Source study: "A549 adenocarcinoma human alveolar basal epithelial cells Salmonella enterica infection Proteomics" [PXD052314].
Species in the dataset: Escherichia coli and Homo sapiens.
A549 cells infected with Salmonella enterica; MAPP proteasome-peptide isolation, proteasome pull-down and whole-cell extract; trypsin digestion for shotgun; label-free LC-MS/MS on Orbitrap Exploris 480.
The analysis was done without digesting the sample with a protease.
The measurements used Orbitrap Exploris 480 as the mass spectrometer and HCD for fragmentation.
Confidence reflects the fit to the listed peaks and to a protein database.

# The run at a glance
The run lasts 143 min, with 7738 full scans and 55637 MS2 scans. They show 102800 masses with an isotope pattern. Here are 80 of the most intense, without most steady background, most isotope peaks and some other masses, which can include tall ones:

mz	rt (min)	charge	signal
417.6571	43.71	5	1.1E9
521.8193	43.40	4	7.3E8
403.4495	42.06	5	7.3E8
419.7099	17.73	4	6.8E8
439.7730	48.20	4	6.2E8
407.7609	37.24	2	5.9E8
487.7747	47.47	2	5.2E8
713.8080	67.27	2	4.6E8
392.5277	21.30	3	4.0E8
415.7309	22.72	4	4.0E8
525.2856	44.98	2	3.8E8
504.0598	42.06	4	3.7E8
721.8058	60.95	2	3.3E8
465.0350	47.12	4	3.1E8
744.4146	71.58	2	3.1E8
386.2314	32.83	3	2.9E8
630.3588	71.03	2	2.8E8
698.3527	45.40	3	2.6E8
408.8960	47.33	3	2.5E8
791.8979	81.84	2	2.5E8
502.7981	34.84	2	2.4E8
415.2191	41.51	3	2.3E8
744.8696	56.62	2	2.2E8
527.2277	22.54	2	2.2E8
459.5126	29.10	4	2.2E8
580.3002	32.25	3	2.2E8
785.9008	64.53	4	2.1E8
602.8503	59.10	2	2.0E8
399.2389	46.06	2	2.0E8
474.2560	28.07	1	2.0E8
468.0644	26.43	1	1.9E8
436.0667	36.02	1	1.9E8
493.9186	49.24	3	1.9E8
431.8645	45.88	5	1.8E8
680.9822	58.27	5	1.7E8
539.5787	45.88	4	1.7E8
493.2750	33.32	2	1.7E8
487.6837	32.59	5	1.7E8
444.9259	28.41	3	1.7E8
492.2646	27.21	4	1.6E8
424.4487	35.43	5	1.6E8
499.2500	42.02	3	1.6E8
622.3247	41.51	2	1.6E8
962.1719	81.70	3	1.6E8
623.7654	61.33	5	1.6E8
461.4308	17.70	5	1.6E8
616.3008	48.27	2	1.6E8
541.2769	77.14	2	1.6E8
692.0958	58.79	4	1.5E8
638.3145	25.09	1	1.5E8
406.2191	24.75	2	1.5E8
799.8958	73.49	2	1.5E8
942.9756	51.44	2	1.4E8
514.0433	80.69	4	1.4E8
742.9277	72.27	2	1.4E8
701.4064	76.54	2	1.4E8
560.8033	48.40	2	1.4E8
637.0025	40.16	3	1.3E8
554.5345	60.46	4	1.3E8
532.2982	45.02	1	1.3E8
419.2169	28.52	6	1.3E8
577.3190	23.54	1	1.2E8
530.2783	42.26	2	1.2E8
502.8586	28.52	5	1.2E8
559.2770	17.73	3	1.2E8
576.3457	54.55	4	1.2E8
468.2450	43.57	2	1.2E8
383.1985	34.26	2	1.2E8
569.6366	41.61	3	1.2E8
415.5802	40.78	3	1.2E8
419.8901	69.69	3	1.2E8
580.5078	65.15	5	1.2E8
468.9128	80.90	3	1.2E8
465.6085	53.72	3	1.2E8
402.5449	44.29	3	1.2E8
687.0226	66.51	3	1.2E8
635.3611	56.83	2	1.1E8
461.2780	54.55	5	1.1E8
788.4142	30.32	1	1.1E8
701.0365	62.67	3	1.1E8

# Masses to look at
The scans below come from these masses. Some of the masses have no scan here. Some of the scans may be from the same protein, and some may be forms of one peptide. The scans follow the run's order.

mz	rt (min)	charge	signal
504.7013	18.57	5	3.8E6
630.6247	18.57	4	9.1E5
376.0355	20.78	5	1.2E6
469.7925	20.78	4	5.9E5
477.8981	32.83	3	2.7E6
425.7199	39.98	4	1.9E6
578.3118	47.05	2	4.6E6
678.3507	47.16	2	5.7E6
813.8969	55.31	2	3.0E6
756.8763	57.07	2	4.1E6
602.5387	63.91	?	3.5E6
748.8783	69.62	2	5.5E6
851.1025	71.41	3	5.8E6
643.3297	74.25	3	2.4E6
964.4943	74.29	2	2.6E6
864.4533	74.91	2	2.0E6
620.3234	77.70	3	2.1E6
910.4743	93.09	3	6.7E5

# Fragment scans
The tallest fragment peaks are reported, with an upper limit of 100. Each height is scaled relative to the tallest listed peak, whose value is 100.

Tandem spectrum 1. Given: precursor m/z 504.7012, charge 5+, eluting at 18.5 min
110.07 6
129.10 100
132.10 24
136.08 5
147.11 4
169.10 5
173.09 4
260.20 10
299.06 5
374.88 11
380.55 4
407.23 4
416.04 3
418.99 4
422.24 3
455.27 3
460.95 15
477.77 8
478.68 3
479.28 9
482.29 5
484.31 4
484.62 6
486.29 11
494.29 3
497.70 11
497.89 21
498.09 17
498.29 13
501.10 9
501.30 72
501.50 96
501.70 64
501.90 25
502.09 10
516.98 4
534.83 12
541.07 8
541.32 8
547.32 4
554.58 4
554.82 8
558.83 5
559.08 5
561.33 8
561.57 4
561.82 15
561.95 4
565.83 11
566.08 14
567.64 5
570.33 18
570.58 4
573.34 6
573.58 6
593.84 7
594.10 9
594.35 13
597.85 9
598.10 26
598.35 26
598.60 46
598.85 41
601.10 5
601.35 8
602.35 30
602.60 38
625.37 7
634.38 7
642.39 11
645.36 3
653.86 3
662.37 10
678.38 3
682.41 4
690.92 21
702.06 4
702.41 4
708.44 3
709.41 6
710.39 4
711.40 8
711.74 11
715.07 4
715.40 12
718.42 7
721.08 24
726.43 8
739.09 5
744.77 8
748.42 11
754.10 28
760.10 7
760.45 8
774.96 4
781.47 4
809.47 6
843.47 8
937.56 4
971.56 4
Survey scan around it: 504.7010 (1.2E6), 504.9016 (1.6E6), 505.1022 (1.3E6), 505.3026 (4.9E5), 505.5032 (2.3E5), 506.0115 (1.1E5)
Peak annotations: {"501.50": "precursor-NH3^5 M+1", "501.30": "precursor-NH3^5", "501.70": "precursor-NH3^5 M+2", "754.10": "b21+++", "501.90": "precursor-NH3^5 M+3", "132.10": "y1", "721.08": "b20+++", "690.92": "y13++", "570.33": "b10++", "460.95": "y13+++", "561.82": "b10-NH3++", "534.83": "y10++", "642.39": "y12++", "486.29": "b8++", "260.20": "y2", "662.37": "b12++", "501.10": "precursor-H2O^5", "477.77": "b8-NH3++", "561.33": "b10-H2O++", "843.47": "b7", "484.62": "b13+++", "774.96": "y15++", "516.98": "y15+++", "682.41": "y13-NH3++", "971.56": "b8", "484.31": "y9++", "702.06": "b19+++", "380.55": "b10+++", "653.86": "b12-NH3++", "422.24": "b7++"}
Interpretation: KTEERKAKPAPSKTQARPVGVKI
Match confidence: 99%

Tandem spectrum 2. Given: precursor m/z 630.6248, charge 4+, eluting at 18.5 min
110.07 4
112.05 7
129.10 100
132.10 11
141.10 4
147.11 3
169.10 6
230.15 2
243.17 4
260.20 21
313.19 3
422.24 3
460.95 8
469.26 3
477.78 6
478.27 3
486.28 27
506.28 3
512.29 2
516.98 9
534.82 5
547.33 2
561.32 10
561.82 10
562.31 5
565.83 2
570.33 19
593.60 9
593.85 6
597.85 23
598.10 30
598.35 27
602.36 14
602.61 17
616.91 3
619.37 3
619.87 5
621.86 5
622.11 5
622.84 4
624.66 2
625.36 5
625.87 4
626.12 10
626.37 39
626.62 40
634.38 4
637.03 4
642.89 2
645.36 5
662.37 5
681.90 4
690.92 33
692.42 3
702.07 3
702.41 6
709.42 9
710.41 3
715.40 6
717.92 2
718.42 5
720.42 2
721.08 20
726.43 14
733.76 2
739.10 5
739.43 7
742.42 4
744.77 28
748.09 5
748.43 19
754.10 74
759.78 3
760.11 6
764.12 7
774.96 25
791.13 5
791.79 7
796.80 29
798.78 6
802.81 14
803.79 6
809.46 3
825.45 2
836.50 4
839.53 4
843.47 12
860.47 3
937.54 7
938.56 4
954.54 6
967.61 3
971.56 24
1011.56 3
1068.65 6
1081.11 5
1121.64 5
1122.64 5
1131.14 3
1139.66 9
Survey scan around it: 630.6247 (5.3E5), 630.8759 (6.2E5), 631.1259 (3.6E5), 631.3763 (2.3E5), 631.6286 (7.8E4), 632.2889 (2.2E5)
Same neutral mass as scan 1, in a different charge state and at about the same time. The peaks in common include scan 1's b20+++, b21+++, y1, y2, y13++, y13+++, y15++ and y15+++.
Peak annotations: {"754.10": "b21+++", "626.62": "precursor-NH3++++ M+1", "626.37": "precursor-NH3++++", "690.92": "y13++", "796.80": "b22+++", "486.28": "b8++", "774.96": "y15++", "971.56": "b8", "260.20": "y2", "721.08": "b20+++", "570.33": "b10++", "726.43": "b13++", "843.47": "b7", "132.10": "y1", "561.82": "b10-H2O++ M+1", "561.32": "b10-H2O++", "626.12": "precursor-H2O++++", "516.98": "y15+++", "1139.66": "b10", "460.95": "y13+++", "764.12": "y21+++", "1068.65": "y10", "477.78": "b8-NH3++", "169.10": "internal-PA", "954.54": "b17++", "702.41": "b19+++ M+1", "1081.11": "b20++", "1122.64": "b10-H2O M+1", "662.37": "b12++", "1121.64": "b10-H2O", "243.17": "y2-NH3", "141.10": "internal-PA-CO", "313.19": "internal-PSK", "702.07": "b19+++", "967.61": "y9", "422.24": "b7++", "825.45": "b7-H2O", "230.15": "b2"}
Interpretation: KTEERKAKPAPSKTQARPVGVKI
Match confidence: 99%

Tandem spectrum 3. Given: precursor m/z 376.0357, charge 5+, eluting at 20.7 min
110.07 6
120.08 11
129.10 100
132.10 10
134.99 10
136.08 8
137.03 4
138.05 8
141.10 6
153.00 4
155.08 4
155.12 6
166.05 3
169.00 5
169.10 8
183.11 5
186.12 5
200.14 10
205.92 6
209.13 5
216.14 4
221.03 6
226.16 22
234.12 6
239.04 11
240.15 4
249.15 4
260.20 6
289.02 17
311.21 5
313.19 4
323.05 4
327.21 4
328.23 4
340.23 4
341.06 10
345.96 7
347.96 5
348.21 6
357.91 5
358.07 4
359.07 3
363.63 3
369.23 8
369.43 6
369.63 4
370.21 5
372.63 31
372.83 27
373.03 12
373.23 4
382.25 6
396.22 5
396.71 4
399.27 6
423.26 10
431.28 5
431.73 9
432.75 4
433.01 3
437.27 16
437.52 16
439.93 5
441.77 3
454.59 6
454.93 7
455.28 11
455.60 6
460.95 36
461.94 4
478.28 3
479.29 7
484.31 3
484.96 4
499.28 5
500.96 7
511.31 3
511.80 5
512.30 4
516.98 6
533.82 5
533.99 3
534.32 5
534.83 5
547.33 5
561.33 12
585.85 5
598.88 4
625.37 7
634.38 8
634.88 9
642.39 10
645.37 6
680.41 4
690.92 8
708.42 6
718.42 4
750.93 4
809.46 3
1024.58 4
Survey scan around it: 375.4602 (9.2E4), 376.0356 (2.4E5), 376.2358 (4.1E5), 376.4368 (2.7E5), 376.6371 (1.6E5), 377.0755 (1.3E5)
Against scan 1, this peptide measures about 643.33 Da lighter. Recurring here: that scan's y1, y2, y9++, y10++, y12++, y13++, y13+++ and y15+++. Shifted by that mass: scan 1's b7 to 200.14 (b2 here), b8 to 328.23 (b3 here).
Peak annotations: {"460.95": "y13+++", "372.63": "precursor-NH3^5", "372.83": "precursor-NH3^5 M+1", "373.03": "precursor-NH3^5 M+2", "455.28": "b9++", "642.39": "y12++", "132.10": "y1", "200.14": "b2", "690.92": "y13++", "479.29": "b5-NH3", "516.98": "y15+++", "260.20": "y2", "534.83": "y10++", "183.11": "b2-NH3", "311.21": "b3-NH3", "750.93": "b15-NH3++", "373.23": "precursor-NH3^5 M+3", "598.88": "y11++", "240.15": "b5-NH3++", "328.23": "b3", "680.41": "b7", "313.19": "internal-PSK", "484.31": "y9++"}
Interpretation: KAKPAPSKTQARPVGVKI
Match confidence: 99%

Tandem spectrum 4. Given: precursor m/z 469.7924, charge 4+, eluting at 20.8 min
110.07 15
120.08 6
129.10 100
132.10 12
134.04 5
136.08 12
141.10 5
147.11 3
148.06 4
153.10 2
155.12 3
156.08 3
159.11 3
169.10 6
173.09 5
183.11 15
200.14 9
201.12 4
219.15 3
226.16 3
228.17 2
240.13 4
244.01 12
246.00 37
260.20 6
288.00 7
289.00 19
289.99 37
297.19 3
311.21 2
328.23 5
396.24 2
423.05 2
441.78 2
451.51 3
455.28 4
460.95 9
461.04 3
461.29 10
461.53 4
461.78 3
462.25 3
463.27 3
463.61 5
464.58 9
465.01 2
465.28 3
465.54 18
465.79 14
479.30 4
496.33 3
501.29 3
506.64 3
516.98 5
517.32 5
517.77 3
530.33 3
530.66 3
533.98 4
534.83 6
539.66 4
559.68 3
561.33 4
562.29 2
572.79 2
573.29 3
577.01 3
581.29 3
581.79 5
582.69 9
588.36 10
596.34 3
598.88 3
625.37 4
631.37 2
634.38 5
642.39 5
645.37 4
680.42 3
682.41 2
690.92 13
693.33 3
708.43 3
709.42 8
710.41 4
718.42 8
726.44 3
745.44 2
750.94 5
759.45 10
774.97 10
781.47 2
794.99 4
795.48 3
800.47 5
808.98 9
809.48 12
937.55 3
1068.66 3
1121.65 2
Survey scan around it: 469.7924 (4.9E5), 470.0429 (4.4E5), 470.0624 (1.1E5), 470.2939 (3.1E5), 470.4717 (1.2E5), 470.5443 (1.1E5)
The same neutral mass as scan 3, in a different charge state and at about the same time. Recurring here: scan 3's y1, y2, y10++, y11++, y12++, y13++, y13+++ and y15+++.
Peak annotations: {"465.54": "precursor-NH3++++", "183.11": "b2-NH3", "465.79": "precursor-NH3++++ M+1", "690.92": "y13++", "132.10": "y1", "809.48": "b16++ M+1", "461.29": "y13+++ M+1", "774.97": "y15++", "759.45": "b15++", "200.14": "b2", "460.95": "y13+++", "808.98": "b16++", "260.20": "y2", "534.83": "y10++", "642.39": "y12++", "328.23": "b3", "517.32": "y15+++ M+1", "800.47": "b16-NH3++", "516.98": "y15+++", "750.94": "b15-NH3++", "455.28": "b9++", "539.66": "b16+++", "479.30": "b5-NH3", "496.33": "b5", "598.88": "y11++", "506.64": "b15+++", "680.42": "b7", "559.68": "y16+++", "297.19": "b6++", "1068.66": "y10", "726.44": "y14++", "682.41": "y13-NH3++", "311.21": "b3-NH3", "396.24": "b8-NH3++"}
Interpretation: KAKPAPSKTQARPVGVKI
Match confidence: 99%

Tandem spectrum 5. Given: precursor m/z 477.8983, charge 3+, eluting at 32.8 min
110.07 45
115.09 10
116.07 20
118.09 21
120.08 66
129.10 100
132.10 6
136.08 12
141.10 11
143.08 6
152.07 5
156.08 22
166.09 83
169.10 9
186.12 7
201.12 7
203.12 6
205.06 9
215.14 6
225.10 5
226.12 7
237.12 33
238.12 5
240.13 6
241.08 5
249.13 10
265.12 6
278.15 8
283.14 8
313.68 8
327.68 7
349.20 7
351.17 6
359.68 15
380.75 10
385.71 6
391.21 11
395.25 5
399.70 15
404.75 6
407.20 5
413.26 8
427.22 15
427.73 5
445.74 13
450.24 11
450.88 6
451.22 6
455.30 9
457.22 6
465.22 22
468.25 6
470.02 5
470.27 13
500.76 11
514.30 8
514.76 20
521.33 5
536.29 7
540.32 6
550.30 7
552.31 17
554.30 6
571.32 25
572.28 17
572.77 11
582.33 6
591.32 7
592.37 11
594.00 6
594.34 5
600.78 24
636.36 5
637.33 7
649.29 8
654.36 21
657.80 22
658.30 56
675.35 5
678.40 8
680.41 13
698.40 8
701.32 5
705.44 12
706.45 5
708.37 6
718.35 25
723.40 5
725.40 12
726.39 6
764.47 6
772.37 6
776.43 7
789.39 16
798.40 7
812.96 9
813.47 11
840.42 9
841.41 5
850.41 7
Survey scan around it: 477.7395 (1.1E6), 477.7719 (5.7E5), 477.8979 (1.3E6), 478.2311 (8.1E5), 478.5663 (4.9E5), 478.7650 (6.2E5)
Peak annotations: {"120.08": "F immonium", "110.07": "H immonium", "600.78": "b11++", "657.80": "b12++", "156.08": "b3-H2O++", "465.22": "b8++", "118.09": "y1", "514.76": "b9++", "572.28": "b10++", "399.70": "b7++", "249.13": "b5-NH3++", "649.29": "b12-NH3++", "798.40": "b7"}
Interpretation: DRGGKFHMVDGNV
Match confidence: 95%

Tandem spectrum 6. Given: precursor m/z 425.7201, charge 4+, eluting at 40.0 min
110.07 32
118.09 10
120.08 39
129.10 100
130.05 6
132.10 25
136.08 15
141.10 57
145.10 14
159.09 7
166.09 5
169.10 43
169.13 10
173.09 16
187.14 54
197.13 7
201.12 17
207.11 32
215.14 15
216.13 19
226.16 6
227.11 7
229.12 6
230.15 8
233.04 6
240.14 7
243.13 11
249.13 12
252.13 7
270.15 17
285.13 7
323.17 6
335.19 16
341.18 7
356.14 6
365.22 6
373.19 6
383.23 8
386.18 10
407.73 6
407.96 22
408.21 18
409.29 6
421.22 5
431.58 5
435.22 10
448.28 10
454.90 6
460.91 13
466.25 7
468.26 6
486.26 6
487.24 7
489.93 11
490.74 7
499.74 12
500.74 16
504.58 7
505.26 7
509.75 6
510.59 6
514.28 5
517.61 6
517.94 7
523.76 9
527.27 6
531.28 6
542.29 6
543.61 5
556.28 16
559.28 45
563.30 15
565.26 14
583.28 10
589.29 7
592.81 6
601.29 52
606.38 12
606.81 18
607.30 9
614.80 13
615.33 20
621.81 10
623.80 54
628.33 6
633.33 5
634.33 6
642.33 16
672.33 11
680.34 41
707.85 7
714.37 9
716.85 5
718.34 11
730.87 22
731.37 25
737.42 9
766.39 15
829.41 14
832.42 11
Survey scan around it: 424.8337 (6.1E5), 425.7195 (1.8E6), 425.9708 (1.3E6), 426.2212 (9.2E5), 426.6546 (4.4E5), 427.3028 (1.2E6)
Peak annotations: {"141.10": "a2", "623.80": "y11++", "559.28": "y10++", "169.10": "b2", "680.34": "y12++", "120.08": "F immonium", "110.07": "H immonium", "731.37": "y13++ M+1", "730.87": "y13++", "407.96": "y15++++", "408.21": "y15++++ M+1", "270.15": "internal-PAT", "766.39": "y14++", "614.80": "y11-H2O++", "249.13": "y2", "118.09": "y1", "386.18": "y3", "523.76": "y9++", "252.13": "internal-PAT-H2O", "341.18": "b4", "466.25": "y8++", "240.14": "b3", "373.19": "y10+++", "323.17": "b4-H2O", "543.61": "y15+++", "421.22": "precursor-H2O++++"}
Interpretation: APATLEADRGGKFHMV
Match confidence: 99%

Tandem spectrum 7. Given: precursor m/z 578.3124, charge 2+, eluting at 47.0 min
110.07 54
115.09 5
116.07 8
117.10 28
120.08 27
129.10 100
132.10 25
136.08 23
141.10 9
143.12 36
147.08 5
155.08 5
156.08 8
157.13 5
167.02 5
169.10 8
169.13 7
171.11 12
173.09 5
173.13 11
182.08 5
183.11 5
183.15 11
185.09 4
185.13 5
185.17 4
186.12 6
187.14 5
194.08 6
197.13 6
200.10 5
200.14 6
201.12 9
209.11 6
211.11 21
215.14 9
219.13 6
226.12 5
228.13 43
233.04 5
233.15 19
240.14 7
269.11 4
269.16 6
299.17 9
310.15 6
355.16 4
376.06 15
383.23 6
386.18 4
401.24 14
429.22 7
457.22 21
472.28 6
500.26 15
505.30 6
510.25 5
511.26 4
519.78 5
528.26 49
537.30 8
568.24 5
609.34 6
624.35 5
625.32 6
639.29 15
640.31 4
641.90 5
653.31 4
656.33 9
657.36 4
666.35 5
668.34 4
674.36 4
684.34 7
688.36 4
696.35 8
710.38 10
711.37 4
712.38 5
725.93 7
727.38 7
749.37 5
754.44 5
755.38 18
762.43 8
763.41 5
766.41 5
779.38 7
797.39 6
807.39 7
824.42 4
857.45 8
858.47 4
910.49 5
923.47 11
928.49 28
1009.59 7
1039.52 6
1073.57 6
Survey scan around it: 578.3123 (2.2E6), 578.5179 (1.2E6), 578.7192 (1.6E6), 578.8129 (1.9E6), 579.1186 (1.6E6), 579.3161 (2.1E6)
Peak annotations: {"110.07": "H immonium", "228.13": "b2", "928.49": "y9", "120.08": "F immonium", "132.10": "y1", "457.22": "internal-AFTH", "211.11": "b2-NH3", "233.15": "y2", "755.38": "b7", "401.24": "y4", "923.47": "b9", "710.38": "y7", "215.14": "y2-H2O", "299.17": "b3", "857.45": "y8", "429.22": "y8++", "240.14": "internal-APA", "684.34": "b6", "383.23": "y4-H2O", "200.14": "a2", "1039.52": "y10-NH3", "609.34": "y6", "472.28": "y5", "310.15": "internal-THA", "910.49": "y9-H2O", "519.78": "y10-H2O++", "386.18": "internal-FTH"}
Interpretation: VQAFTHAPATL
Match confidence: 99%

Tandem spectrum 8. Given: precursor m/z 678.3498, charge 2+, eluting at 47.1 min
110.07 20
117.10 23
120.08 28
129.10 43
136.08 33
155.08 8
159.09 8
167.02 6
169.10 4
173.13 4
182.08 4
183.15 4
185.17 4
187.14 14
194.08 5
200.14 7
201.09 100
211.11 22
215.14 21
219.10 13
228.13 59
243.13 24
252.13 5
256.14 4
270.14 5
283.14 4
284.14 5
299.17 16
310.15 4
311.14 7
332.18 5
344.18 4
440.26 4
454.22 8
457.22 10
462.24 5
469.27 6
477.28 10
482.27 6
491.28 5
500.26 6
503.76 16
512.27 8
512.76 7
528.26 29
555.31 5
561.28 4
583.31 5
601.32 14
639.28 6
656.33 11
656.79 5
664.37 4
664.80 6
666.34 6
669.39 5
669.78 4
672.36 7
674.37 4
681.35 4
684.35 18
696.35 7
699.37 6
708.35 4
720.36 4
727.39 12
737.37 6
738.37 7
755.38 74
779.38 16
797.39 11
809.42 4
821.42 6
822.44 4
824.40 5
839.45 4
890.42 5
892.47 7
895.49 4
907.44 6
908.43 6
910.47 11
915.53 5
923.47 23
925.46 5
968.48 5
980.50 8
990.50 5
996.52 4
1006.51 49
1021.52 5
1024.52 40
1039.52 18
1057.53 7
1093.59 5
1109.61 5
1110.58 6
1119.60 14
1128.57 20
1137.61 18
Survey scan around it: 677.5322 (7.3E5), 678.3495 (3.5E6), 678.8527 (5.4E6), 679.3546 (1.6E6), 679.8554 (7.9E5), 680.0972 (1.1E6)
Compared with scan 7, this peptide measures about 200.07 Da heavier. Shared peaks include scan 7's b2, b3, b6, b7 and b9. Moved by the same mass: that scan's y1 to 332.18 (y3 here), y4 to 601.32 (y6 here), y6 to 809.42 (y8 here), y8 to 1057.53 (y10 here), y9 to 1128.57 (y11 here).
Peak annotations: {"201.09": "y2-H2O", "755.38": "b7", "228.13": "b2", "1006.51": "b10-H2O", "1024.52": "b10", "120.08": "F immonium", "243.13": "internal-LE", "923.47": "b9", "211.11": "b2-NH3", "215.14": "internal-TL", "110.07": "H immonium", "1128.57": "y11", "1039.52": "y10-H2O", "1137.61": "b11", "684.35": "b6", "503.76": "b10-H2O++", "299.17": "b3", "601.32": "y6", "187.14": "internal-TL-CO", "1119.60": "b11-H2O", "219.10": "y2", "727.39": "a7", "457.22": "internal-AFTH", "512.27": "internal-PATLE", "512.76": "b10++", "200.14": "a2", "1057.53": "y10", "666.34": "b6-H2O", "737.37": "b7-H2O", "1109.61": "a11", "332.18": "y3", "252.13": "internal-PAT-H2O", "583.31": "y6-H2O", "270.14": "internal-PAT", "462.24": "b9++", "310.15": "internal-THA", "169.10": "internal-AP", "809.42": "y8", "996.52": "a10", "344.18": "internal-TLE"}
Interpretation: VQAFTHAPATLEA
Match confidence: 99%

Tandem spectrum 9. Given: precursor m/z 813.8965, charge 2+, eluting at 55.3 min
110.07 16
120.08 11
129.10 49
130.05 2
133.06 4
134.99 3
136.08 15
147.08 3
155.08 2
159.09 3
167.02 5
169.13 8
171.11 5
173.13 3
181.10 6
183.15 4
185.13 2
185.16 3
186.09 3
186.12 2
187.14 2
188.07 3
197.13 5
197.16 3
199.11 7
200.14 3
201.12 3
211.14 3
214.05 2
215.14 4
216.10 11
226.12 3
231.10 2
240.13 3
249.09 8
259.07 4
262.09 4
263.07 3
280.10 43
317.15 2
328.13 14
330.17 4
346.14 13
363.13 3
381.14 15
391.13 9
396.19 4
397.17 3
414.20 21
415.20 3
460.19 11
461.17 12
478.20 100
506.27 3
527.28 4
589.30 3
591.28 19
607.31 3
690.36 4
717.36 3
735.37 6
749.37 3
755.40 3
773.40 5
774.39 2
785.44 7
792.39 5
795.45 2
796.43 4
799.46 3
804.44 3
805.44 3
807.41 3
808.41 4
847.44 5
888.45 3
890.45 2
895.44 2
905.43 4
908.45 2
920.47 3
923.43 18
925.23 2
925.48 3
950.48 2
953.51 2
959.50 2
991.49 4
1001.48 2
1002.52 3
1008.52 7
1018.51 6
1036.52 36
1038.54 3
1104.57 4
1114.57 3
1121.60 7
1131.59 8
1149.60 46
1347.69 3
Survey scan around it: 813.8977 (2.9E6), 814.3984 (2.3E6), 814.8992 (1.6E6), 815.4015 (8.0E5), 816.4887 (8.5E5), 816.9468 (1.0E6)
Peak annotations: {"478.20": "y4", "1149.60": "b10", "280.10": "y2", "1036.52": "b9", "414.20": "y4-CH4SO", "591.28": "y5", "923.43": "b8", "381.14": "y3", "328.13": "internal-PTM[+15.9949]-H2O", "346.14": "internal-PTM[+15.9949]", "461.17": "y4-NH3", "460.19": "y4-H2O", "120.08": "F immonium", "216.10": "y2-CH4SO", "249.09": "internal-TM[+15.9949]", "1131.59": "b10-H2O", "1008.52": "a9", "199.11": "internal-PT", "1121.60": "a10", "1018.51": "b9-H2O", "735.37": "b6", "181.10": "internal-PT-H2O", "171.11": "internal-PT-CO", "792.39": "b7", "527.28": "y5-CH4SO", "262.09": "y2-H2O", "133.06": "y1", "183.15": "internal-LP-CO", "607.31": "b5", "589.30": "b5-H2O", "263.07": "y2-NH3", "211.14": "internal-LP", "1347.69": "b12", "363.13": "y3-H2O", "717.36": "b6-H2O", "506.27": "b4", "186.09": "internal-QG", "317.15": "y3-CH4SO", "895.44": "a8"}
Interpretation: KTEFTQGMILPTM[+15.9949]N
Match confidence: 99%

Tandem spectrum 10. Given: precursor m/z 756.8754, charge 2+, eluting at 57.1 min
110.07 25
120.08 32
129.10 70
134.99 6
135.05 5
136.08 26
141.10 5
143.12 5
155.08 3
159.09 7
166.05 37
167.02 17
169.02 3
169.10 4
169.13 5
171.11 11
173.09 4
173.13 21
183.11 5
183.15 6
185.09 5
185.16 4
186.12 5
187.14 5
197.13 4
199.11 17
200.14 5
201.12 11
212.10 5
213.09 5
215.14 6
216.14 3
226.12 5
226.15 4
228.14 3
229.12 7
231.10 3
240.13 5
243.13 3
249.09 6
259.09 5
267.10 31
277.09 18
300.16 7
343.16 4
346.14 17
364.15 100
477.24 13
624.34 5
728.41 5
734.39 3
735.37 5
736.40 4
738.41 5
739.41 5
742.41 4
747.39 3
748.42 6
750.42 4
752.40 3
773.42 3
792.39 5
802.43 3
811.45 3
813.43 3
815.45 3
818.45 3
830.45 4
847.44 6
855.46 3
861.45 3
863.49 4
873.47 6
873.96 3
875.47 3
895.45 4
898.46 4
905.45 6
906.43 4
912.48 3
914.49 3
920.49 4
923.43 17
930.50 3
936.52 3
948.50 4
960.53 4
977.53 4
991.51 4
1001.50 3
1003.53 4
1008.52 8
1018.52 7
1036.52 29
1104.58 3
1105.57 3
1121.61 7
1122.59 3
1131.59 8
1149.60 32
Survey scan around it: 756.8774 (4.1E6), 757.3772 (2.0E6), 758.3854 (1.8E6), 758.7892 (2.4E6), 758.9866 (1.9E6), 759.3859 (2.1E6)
Compared with scan 9, the neutral mass is about 114.04 Da lighter. Shared peaks include that scan's b6, b7, b8, b9 and b10. Moved by the same mass: scan 9's y2 to 166.05 (y1 here), y3 to 267.10 (y2 here), y4 to 364.15 (y3 here), y5 to 477.24 (y4 here).
Peak annotations: {"364.15": "y3", "166.05": "y1", "1149.60": "b10", "120.08": "F immonium", "267.10": "y2", "1036.52": "b9", "923.43": "b8", "346.14": "y3-H2O", "477.24": "y4", "1131.59": "b10-H2O", "1008.52": "a9", "300.16": "y3-CH4SO", "1121.61": "a10", "249.09": "y2-H2O", "735.37": "b6", "792.39": "b7"}
Interpretation: KTEFTQGMILPTM[+15.9949]
Match confidence: 99%

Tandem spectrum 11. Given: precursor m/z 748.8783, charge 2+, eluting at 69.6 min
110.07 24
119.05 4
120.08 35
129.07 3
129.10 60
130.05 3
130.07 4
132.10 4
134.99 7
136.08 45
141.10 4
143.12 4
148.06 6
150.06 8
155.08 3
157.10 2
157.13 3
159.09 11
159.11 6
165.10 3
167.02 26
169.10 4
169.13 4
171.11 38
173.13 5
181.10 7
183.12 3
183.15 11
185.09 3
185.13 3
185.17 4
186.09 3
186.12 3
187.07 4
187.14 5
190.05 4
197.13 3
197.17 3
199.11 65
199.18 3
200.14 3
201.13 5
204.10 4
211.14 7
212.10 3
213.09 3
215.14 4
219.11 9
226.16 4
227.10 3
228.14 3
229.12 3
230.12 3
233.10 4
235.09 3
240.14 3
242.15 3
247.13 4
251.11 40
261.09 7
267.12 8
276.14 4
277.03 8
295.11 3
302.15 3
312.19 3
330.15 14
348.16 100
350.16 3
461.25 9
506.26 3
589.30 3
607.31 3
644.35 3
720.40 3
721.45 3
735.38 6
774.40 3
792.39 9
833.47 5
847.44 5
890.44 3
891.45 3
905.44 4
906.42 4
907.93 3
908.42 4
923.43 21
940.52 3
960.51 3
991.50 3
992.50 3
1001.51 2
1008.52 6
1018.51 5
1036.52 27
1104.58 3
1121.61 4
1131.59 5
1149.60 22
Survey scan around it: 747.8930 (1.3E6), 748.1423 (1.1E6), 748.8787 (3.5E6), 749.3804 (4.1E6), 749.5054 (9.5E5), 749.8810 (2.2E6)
Relative to scan 10, the neutral mass is about 15.99 Da lighter. The peaks in common include scan 10's b6, b7, b8, b9 and b10. Moved by the same mass: scan 10's y1 to 150.06, y2 to 251.11, y3 to 348.16, y4 to 461.25.
Peak annotations: {"348.16": "y3", "251.11": "y2", "120.08": "F immonium", "1036.52": "b9", "1149.60": "b10", "923.43": "b8", "330.15": "y3-H2O", "461.25": "y4", "792.39": "b7", "150.06": "y1", "735.38": "b6", "1008.52": "a9", "1131.59": "b10-H2O", "1018.51": "b9-H2O", "1121.61": "a10", "233.10": "y2-H2O", "890.44": "y8", "607.31": "b5", "506.26": "b4", "312.19": "internal-LPT", "302.15": "internal-GMI", "589.30": "b5-H2O", "992.50": "y9 M+1", "991.50": "y9"}
Interpretation: KTEFTQGMILPTM
Match confidence: 99%

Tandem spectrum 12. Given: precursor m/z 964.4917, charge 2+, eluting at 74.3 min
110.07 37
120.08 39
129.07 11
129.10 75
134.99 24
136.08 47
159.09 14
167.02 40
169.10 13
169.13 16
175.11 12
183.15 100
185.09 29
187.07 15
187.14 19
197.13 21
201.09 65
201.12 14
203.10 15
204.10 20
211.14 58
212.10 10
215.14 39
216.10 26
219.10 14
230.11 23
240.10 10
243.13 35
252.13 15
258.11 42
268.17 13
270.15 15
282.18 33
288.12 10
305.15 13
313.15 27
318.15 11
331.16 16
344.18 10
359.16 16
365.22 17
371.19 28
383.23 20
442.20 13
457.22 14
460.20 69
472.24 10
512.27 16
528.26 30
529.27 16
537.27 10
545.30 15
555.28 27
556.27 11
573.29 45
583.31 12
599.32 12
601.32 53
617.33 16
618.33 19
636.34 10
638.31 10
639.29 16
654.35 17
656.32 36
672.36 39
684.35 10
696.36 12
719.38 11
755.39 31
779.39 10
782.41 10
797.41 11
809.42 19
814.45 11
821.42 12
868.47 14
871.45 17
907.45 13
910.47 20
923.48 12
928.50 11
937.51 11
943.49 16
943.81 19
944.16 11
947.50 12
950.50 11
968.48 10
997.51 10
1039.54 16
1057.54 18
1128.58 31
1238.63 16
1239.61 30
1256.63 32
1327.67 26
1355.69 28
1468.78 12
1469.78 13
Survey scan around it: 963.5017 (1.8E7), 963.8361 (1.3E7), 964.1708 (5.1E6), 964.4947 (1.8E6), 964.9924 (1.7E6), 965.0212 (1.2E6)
Relative to scan 8, the neutral mass is about 572.28 Da heavier. The peaks in common include that scan's y2, y6, y8, y10 and y11. Shifted by that mass: scan 8's b3 to 871.45 (b8 here), b6 to 1256.63 (b11 here), b7 to 1327.67 (b12 here).
Peak annotations: {"460.20": "b4", "201.09": "y2-H2O", "601.32": "y6", "573.29": "b5", "672.36": "b6", "120.08": "F immonium", "110.07": "H immonium", "1256.63": "b11", "1128.58": "y11", "1239.61": "b11-NH3", "185.09": "b2-H2O", "1355.69": "y13", "371.19": "internal-QEL", "555.28": "b5-H2O", "313.15": "b3-H2O", "1327.67": "b12", "910.47": "y9", "383.23": "internal-PATL", "809.42": "y8", "1057.54": "y10", "654.35": "b6-H2O", "871.45": "b8", "331.16": "b3", "512.27": "internal-PATLE", "359.16": "internal-TQE", "1238.63": "b11-H2O", "529.27": "y10++", "270.15": "internal-PAT", "545.30": "a5", "252.13": "internal-PAT-H2O", "203.10": "b2", "457.22": "internal-AFTH", "219.10": "y2", "1469.78": "y14 M+1", "442.20": "b4-H2O", "175.11": "a2", "583.31": "y6-H2O", "1468.78": "y14", "472.24": "internal-TQEL", "782.41": "b7-H2O", "344.18": "internal-TLE"}
Interpretation: TTQELVQAFTHAPATLEA
Match confidence: 99%

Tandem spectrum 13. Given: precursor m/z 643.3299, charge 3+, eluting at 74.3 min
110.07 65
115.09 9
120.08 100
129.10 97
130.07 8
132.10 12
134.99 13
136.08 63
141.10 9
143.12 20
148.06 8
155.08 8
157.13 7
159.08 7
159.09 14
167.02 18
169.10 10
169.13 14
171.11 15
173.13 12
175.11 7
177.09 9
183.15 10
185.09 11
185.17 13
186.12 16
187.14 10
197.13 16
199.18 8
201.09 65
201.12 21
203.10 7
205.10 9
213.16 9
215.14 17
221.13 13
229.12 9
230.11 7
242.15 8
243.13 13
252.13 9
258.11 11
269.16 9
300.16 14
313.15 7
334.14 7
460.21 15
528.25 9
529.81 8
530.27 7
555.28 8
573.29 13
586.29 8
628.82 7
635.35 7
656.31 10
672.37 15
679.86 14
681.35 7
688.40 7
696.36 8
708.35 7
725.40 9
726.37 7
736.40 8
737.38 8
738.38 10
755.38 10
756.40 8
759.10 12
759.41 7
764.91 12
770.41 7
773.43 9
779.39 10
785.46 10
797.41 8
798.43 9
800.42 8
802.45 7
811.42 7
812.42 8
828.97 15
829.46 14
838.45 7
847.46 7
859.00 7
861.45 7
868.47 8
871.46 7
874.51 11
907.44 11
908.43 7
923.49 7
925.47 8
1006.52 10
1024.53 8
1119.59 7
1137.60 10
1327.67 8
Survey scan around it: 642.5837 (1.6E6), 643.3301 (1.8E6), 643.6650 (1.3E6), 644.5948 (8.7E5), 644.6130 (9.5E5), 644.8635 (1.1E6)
Same neutral mass as scan 12, in a different charge state and at about the same time. Shared peaks include that scan's b2, b4, b5, b6, b8 and b12.
Peak annotations: {"120.08": "F immonium", "201.09": "y2-H2O", "110.07": "H immonium", "460.21": "b4", "672.37": "b6", "573.29": "b5", "185.09": "b2-H2O", "1327.67": "b12", "555.28": "b5-H2O", "800.42": "b7", "203.10": "b2", "871.46": "b8", "628.82": "b11++", "313.15": "b3-H2O", "175.11": "a2"}
Interpretation: TTQELVQAFTHAPATLEA
Match confidence: 90%

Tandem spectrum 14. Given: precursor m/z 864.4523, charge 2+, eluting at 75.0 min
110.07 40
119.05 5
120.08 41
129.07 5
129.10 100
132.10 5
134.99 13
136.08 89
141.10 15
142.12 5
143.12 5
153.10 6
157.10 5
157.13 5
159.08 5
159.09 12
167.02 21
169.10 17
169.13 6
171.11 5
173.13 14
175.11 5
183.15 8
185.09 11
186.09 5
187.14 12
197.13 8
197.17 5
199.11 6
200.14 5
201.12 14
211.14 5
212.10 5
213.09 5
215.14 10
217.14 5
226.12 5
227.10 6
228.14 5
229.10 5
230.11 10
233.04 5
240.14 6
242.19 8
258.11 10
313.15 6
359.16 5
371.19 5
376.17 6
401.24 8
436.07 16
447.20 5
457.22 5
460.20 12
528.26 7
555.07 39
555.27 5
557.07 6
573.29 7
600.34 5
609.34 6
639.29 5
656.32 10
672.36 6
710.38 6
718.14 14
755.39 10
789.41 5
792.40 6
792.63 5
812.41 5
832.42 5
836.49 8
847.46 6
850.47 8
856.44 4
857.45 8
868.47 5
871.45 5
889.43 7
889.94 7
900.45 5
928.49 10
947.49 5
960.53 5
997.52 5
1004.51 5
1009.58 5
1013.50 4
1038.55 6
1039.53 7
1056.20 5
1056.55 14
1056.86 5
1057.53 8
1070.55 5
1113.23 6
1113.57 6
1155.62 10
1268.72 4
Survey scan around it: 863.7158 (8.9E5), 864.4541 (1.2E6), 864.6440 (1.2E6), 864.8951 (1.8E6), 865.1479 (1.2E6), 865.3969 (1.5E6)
Compared with scan 13, the neutral mass is about 200.08 Da lighter. Recurring here: that scan's b4, b5, b6 and b8.
Peak annotations: {"120.08": "F immonium", "110.07": "H immonium", "1056.55": "y10", "460.20": "b4", "185.09": "b2-H2O", "215.14": "y2-H2O", "928.49": "y9", "1155.62": "y11", "401.24": "y4", "857.45": "y8", "1039.53": "y10-NH3", "573.29": "b5", "710.38": "y7", "1038.55": "y10-H2O", "313.15": "b3-H2O", "672.36": "b6", "240.14": "internal-APA", "609.34": "y6", "871.45": "b8", "457.22": "internal-AFTH", "132.10": "y1", "371.19": "internal-QEL", "359.16": "internal-TQE", "175.11": "a2", "1268.72": "y12"}
Interpretation: TTQELVQAFTHAPATL
Match confidence: 99%

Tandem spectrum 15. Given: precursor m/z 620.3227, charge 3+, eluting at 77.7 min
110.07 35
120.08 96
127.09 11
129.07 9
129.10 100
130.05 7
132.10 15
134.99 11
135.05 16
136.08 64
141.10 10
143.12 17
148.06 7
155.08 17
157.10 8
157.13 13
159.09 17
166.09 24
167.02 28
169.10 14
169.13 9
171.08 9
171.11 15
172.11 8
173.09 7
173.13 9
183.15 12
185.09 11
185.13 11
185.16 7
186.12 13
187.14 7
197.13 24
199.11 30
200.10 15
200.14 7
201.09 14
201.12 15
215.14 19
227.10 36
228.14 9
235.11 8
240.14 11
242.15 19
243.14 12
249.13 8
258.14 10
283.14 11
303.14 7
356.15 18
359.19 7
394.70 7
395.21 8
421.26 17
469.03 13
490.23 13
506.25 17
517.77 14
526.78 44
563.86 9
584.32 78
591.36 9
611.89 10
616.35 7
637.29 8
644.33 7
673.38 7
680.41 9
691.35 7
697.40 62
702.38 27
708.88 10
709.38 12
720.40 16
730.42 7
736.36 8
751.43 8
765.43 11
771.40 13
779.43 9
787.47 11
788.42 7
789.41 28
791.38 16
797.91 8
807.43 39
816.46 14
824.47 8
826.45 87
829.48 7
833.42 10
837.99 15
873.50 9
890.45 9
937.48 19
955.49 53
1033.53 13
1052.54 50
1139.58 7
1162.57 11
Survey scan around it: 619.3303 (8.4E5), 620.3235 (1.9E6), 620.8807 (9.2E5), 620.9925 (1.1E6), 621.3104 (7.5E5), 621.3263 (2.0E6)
Peak annotations: {"120.08": "F immonium", "826.45": "y6", "584.32": "y4", "136.08": "Y immonium", "697.40": "y5", "955.49": "y7", "1052.54": "y8", "526.78": "y8++", "807.43": "b7", "227.10": "internal-PE", "199.11": "internal-PE-CO", "789.41": "b7-H2O", "702.38": "b6-H2O", "197.13": "internal-LT-H2O", "166.09": "y1", "215.14": "internal-LT", "937.48": "y7-H2O", "356.15": "internal-PEE", "421.26": "y3", "720.40": "b6", "517.77": "y8-H2O++", "1033.53": "b9", "243.14": "internal-EL", "240.14": "b2-H2O", "185.09": "internal-SP", "1162.57": "b10", "258.14": "b2", "779.43": "a7", "249.13": "internal-TF", "797.91": "b13++", "157.10": "internal-SP-CO", "395.21": "b7-H2O++", "187.14": "internal-LT-CO", "359.19": "b3", "1139.58": "y9"}
Interpretation: KETFLTSPEELYRVF
Match confidence: 99%

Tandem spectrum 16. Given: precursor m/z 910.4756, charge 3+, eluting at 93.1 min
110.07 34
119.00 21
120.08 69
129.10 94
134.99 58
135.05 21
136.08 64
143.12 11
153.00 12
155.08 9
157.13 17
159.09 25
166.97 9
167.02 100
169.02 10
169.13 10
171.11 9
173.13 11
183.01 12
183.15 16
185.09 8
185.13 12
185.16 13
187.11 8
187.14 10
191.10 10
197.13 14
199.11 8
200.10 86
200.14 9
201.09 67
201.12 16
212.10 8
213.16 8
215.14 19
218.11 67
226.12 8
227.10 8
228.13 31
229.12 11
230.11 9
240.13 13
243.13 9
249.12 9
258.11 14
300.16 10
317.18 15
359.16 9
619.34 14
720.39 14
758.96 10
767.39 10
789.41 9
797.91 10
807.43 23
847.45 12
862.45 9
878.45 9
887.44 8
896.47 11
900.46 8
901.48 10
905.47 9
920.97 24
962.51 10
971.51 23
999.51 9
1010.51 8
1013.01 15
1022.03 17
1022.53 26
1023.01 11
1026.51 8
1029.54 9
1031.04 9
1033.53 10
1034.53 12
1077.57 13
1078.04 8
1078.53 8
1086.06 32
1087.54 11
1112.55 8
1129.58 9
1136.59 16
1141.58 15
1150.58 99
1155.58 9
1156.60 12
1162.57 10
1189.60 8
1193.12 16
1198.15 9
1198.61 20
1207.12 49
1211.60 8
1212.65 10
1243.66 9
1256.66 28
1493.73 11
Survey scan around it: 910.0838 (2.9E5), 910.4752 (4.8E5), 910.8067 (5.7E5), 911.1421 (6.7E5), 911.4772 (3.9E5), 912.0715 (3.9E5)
Relative to scan 15, this peptide measures about 870.46 Da heavier. Shared peaks include scan 15's b6, b7, b9, b10 and b13++.
Peak annotations: {"1150.58": "b19++", "200.10": "y2-H2O", "120.08": "F immonium", "201.09": "y2-NH3", "218.11": "y2", "136.08": "Y immonium", "1207.12": "b20++", "1086.06": "b18++", "1256.66": "b21++", "1022.53": "b17++ M+1", "920.97": "b15++", "971.51": "b16++", "807.43": "b7", "1198.61": "b20-NH3++", "1022.03": "b17++", "1013.01": "b17-H2O++", "1141.58": "b19-H2O++", "317.18": "y3", "720.39": "b6", "619.34": "b5", "240.13": "b2-H2O", "1034.53": "b9 M+1", "847.45": "b14++", "797.91": "b13++", "1033.53": "b9", "1162.57": "b10", "962.51": "b16-H2O++", "300.16": "y3-NH3", "789.41": "b7-H2O", "359.16": "internal-TQE", "887.44": "b8-NH3"}
Interpretation: KETFLTSPEELYRVFTTQELVQA
Match confidence: 99%

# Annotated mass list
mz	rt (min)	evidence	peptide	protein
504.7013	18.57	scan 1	KTEERKAKPAPSKTQARPVGVKI	AHSA1
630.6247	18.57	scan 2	KTEERKAKPAPSKTQARPVGVKI	AHSA1
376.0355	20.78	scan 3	KAKPAPSKTQARPVGVKI	AHSA1
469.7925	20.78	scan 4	KAKPAPSKTQARPVGVKI	AHSA1
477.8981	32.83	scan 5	DRGGKFHMVDGNV	AHSA1
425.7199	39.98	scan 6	APATLEADRGGKFHMV	AHSA1
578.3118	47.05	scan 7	VQAFTHAPATL	AHSA1
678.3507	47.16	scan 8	VQAFTHAPATLEA	AHSA1
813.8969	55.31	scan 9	KTEFTQGMILPTM[+15.9949]N	AHSA1
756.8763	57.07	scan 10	KTEFTQGMILPTM[+15.9949]	AHSA1
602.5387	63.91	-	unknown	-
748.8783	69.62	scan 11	KTEFTQGMILPTM	AHSA1
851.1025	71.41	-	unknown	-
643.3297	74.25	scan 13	TTQELVQAFTHAPATLEA	AHSA1
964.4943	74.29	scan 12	TTQELVQAFTHAPATLEA	AHSA1
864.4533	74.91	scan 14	TTQELVQAFTHAPATL	AHSA1
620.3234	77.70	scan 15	KETFLTSPEELYRVF	AHSA1
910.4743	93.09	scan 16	KETFLTSPEELYRVFTTQELVQA	AHSA1

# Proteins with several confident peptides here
- Scans 1, 2, 3, 4, 5, 6, 7, 8, 9, 10, 11, 12, 13, 14, 15 and 16: 12 peptides of Activator of 90 kDa heat shock protein ATPase homolog 1 (AHSA1, O95433). These scans cover residues 156-169, 182-204 and 212-257 of its 338 residues.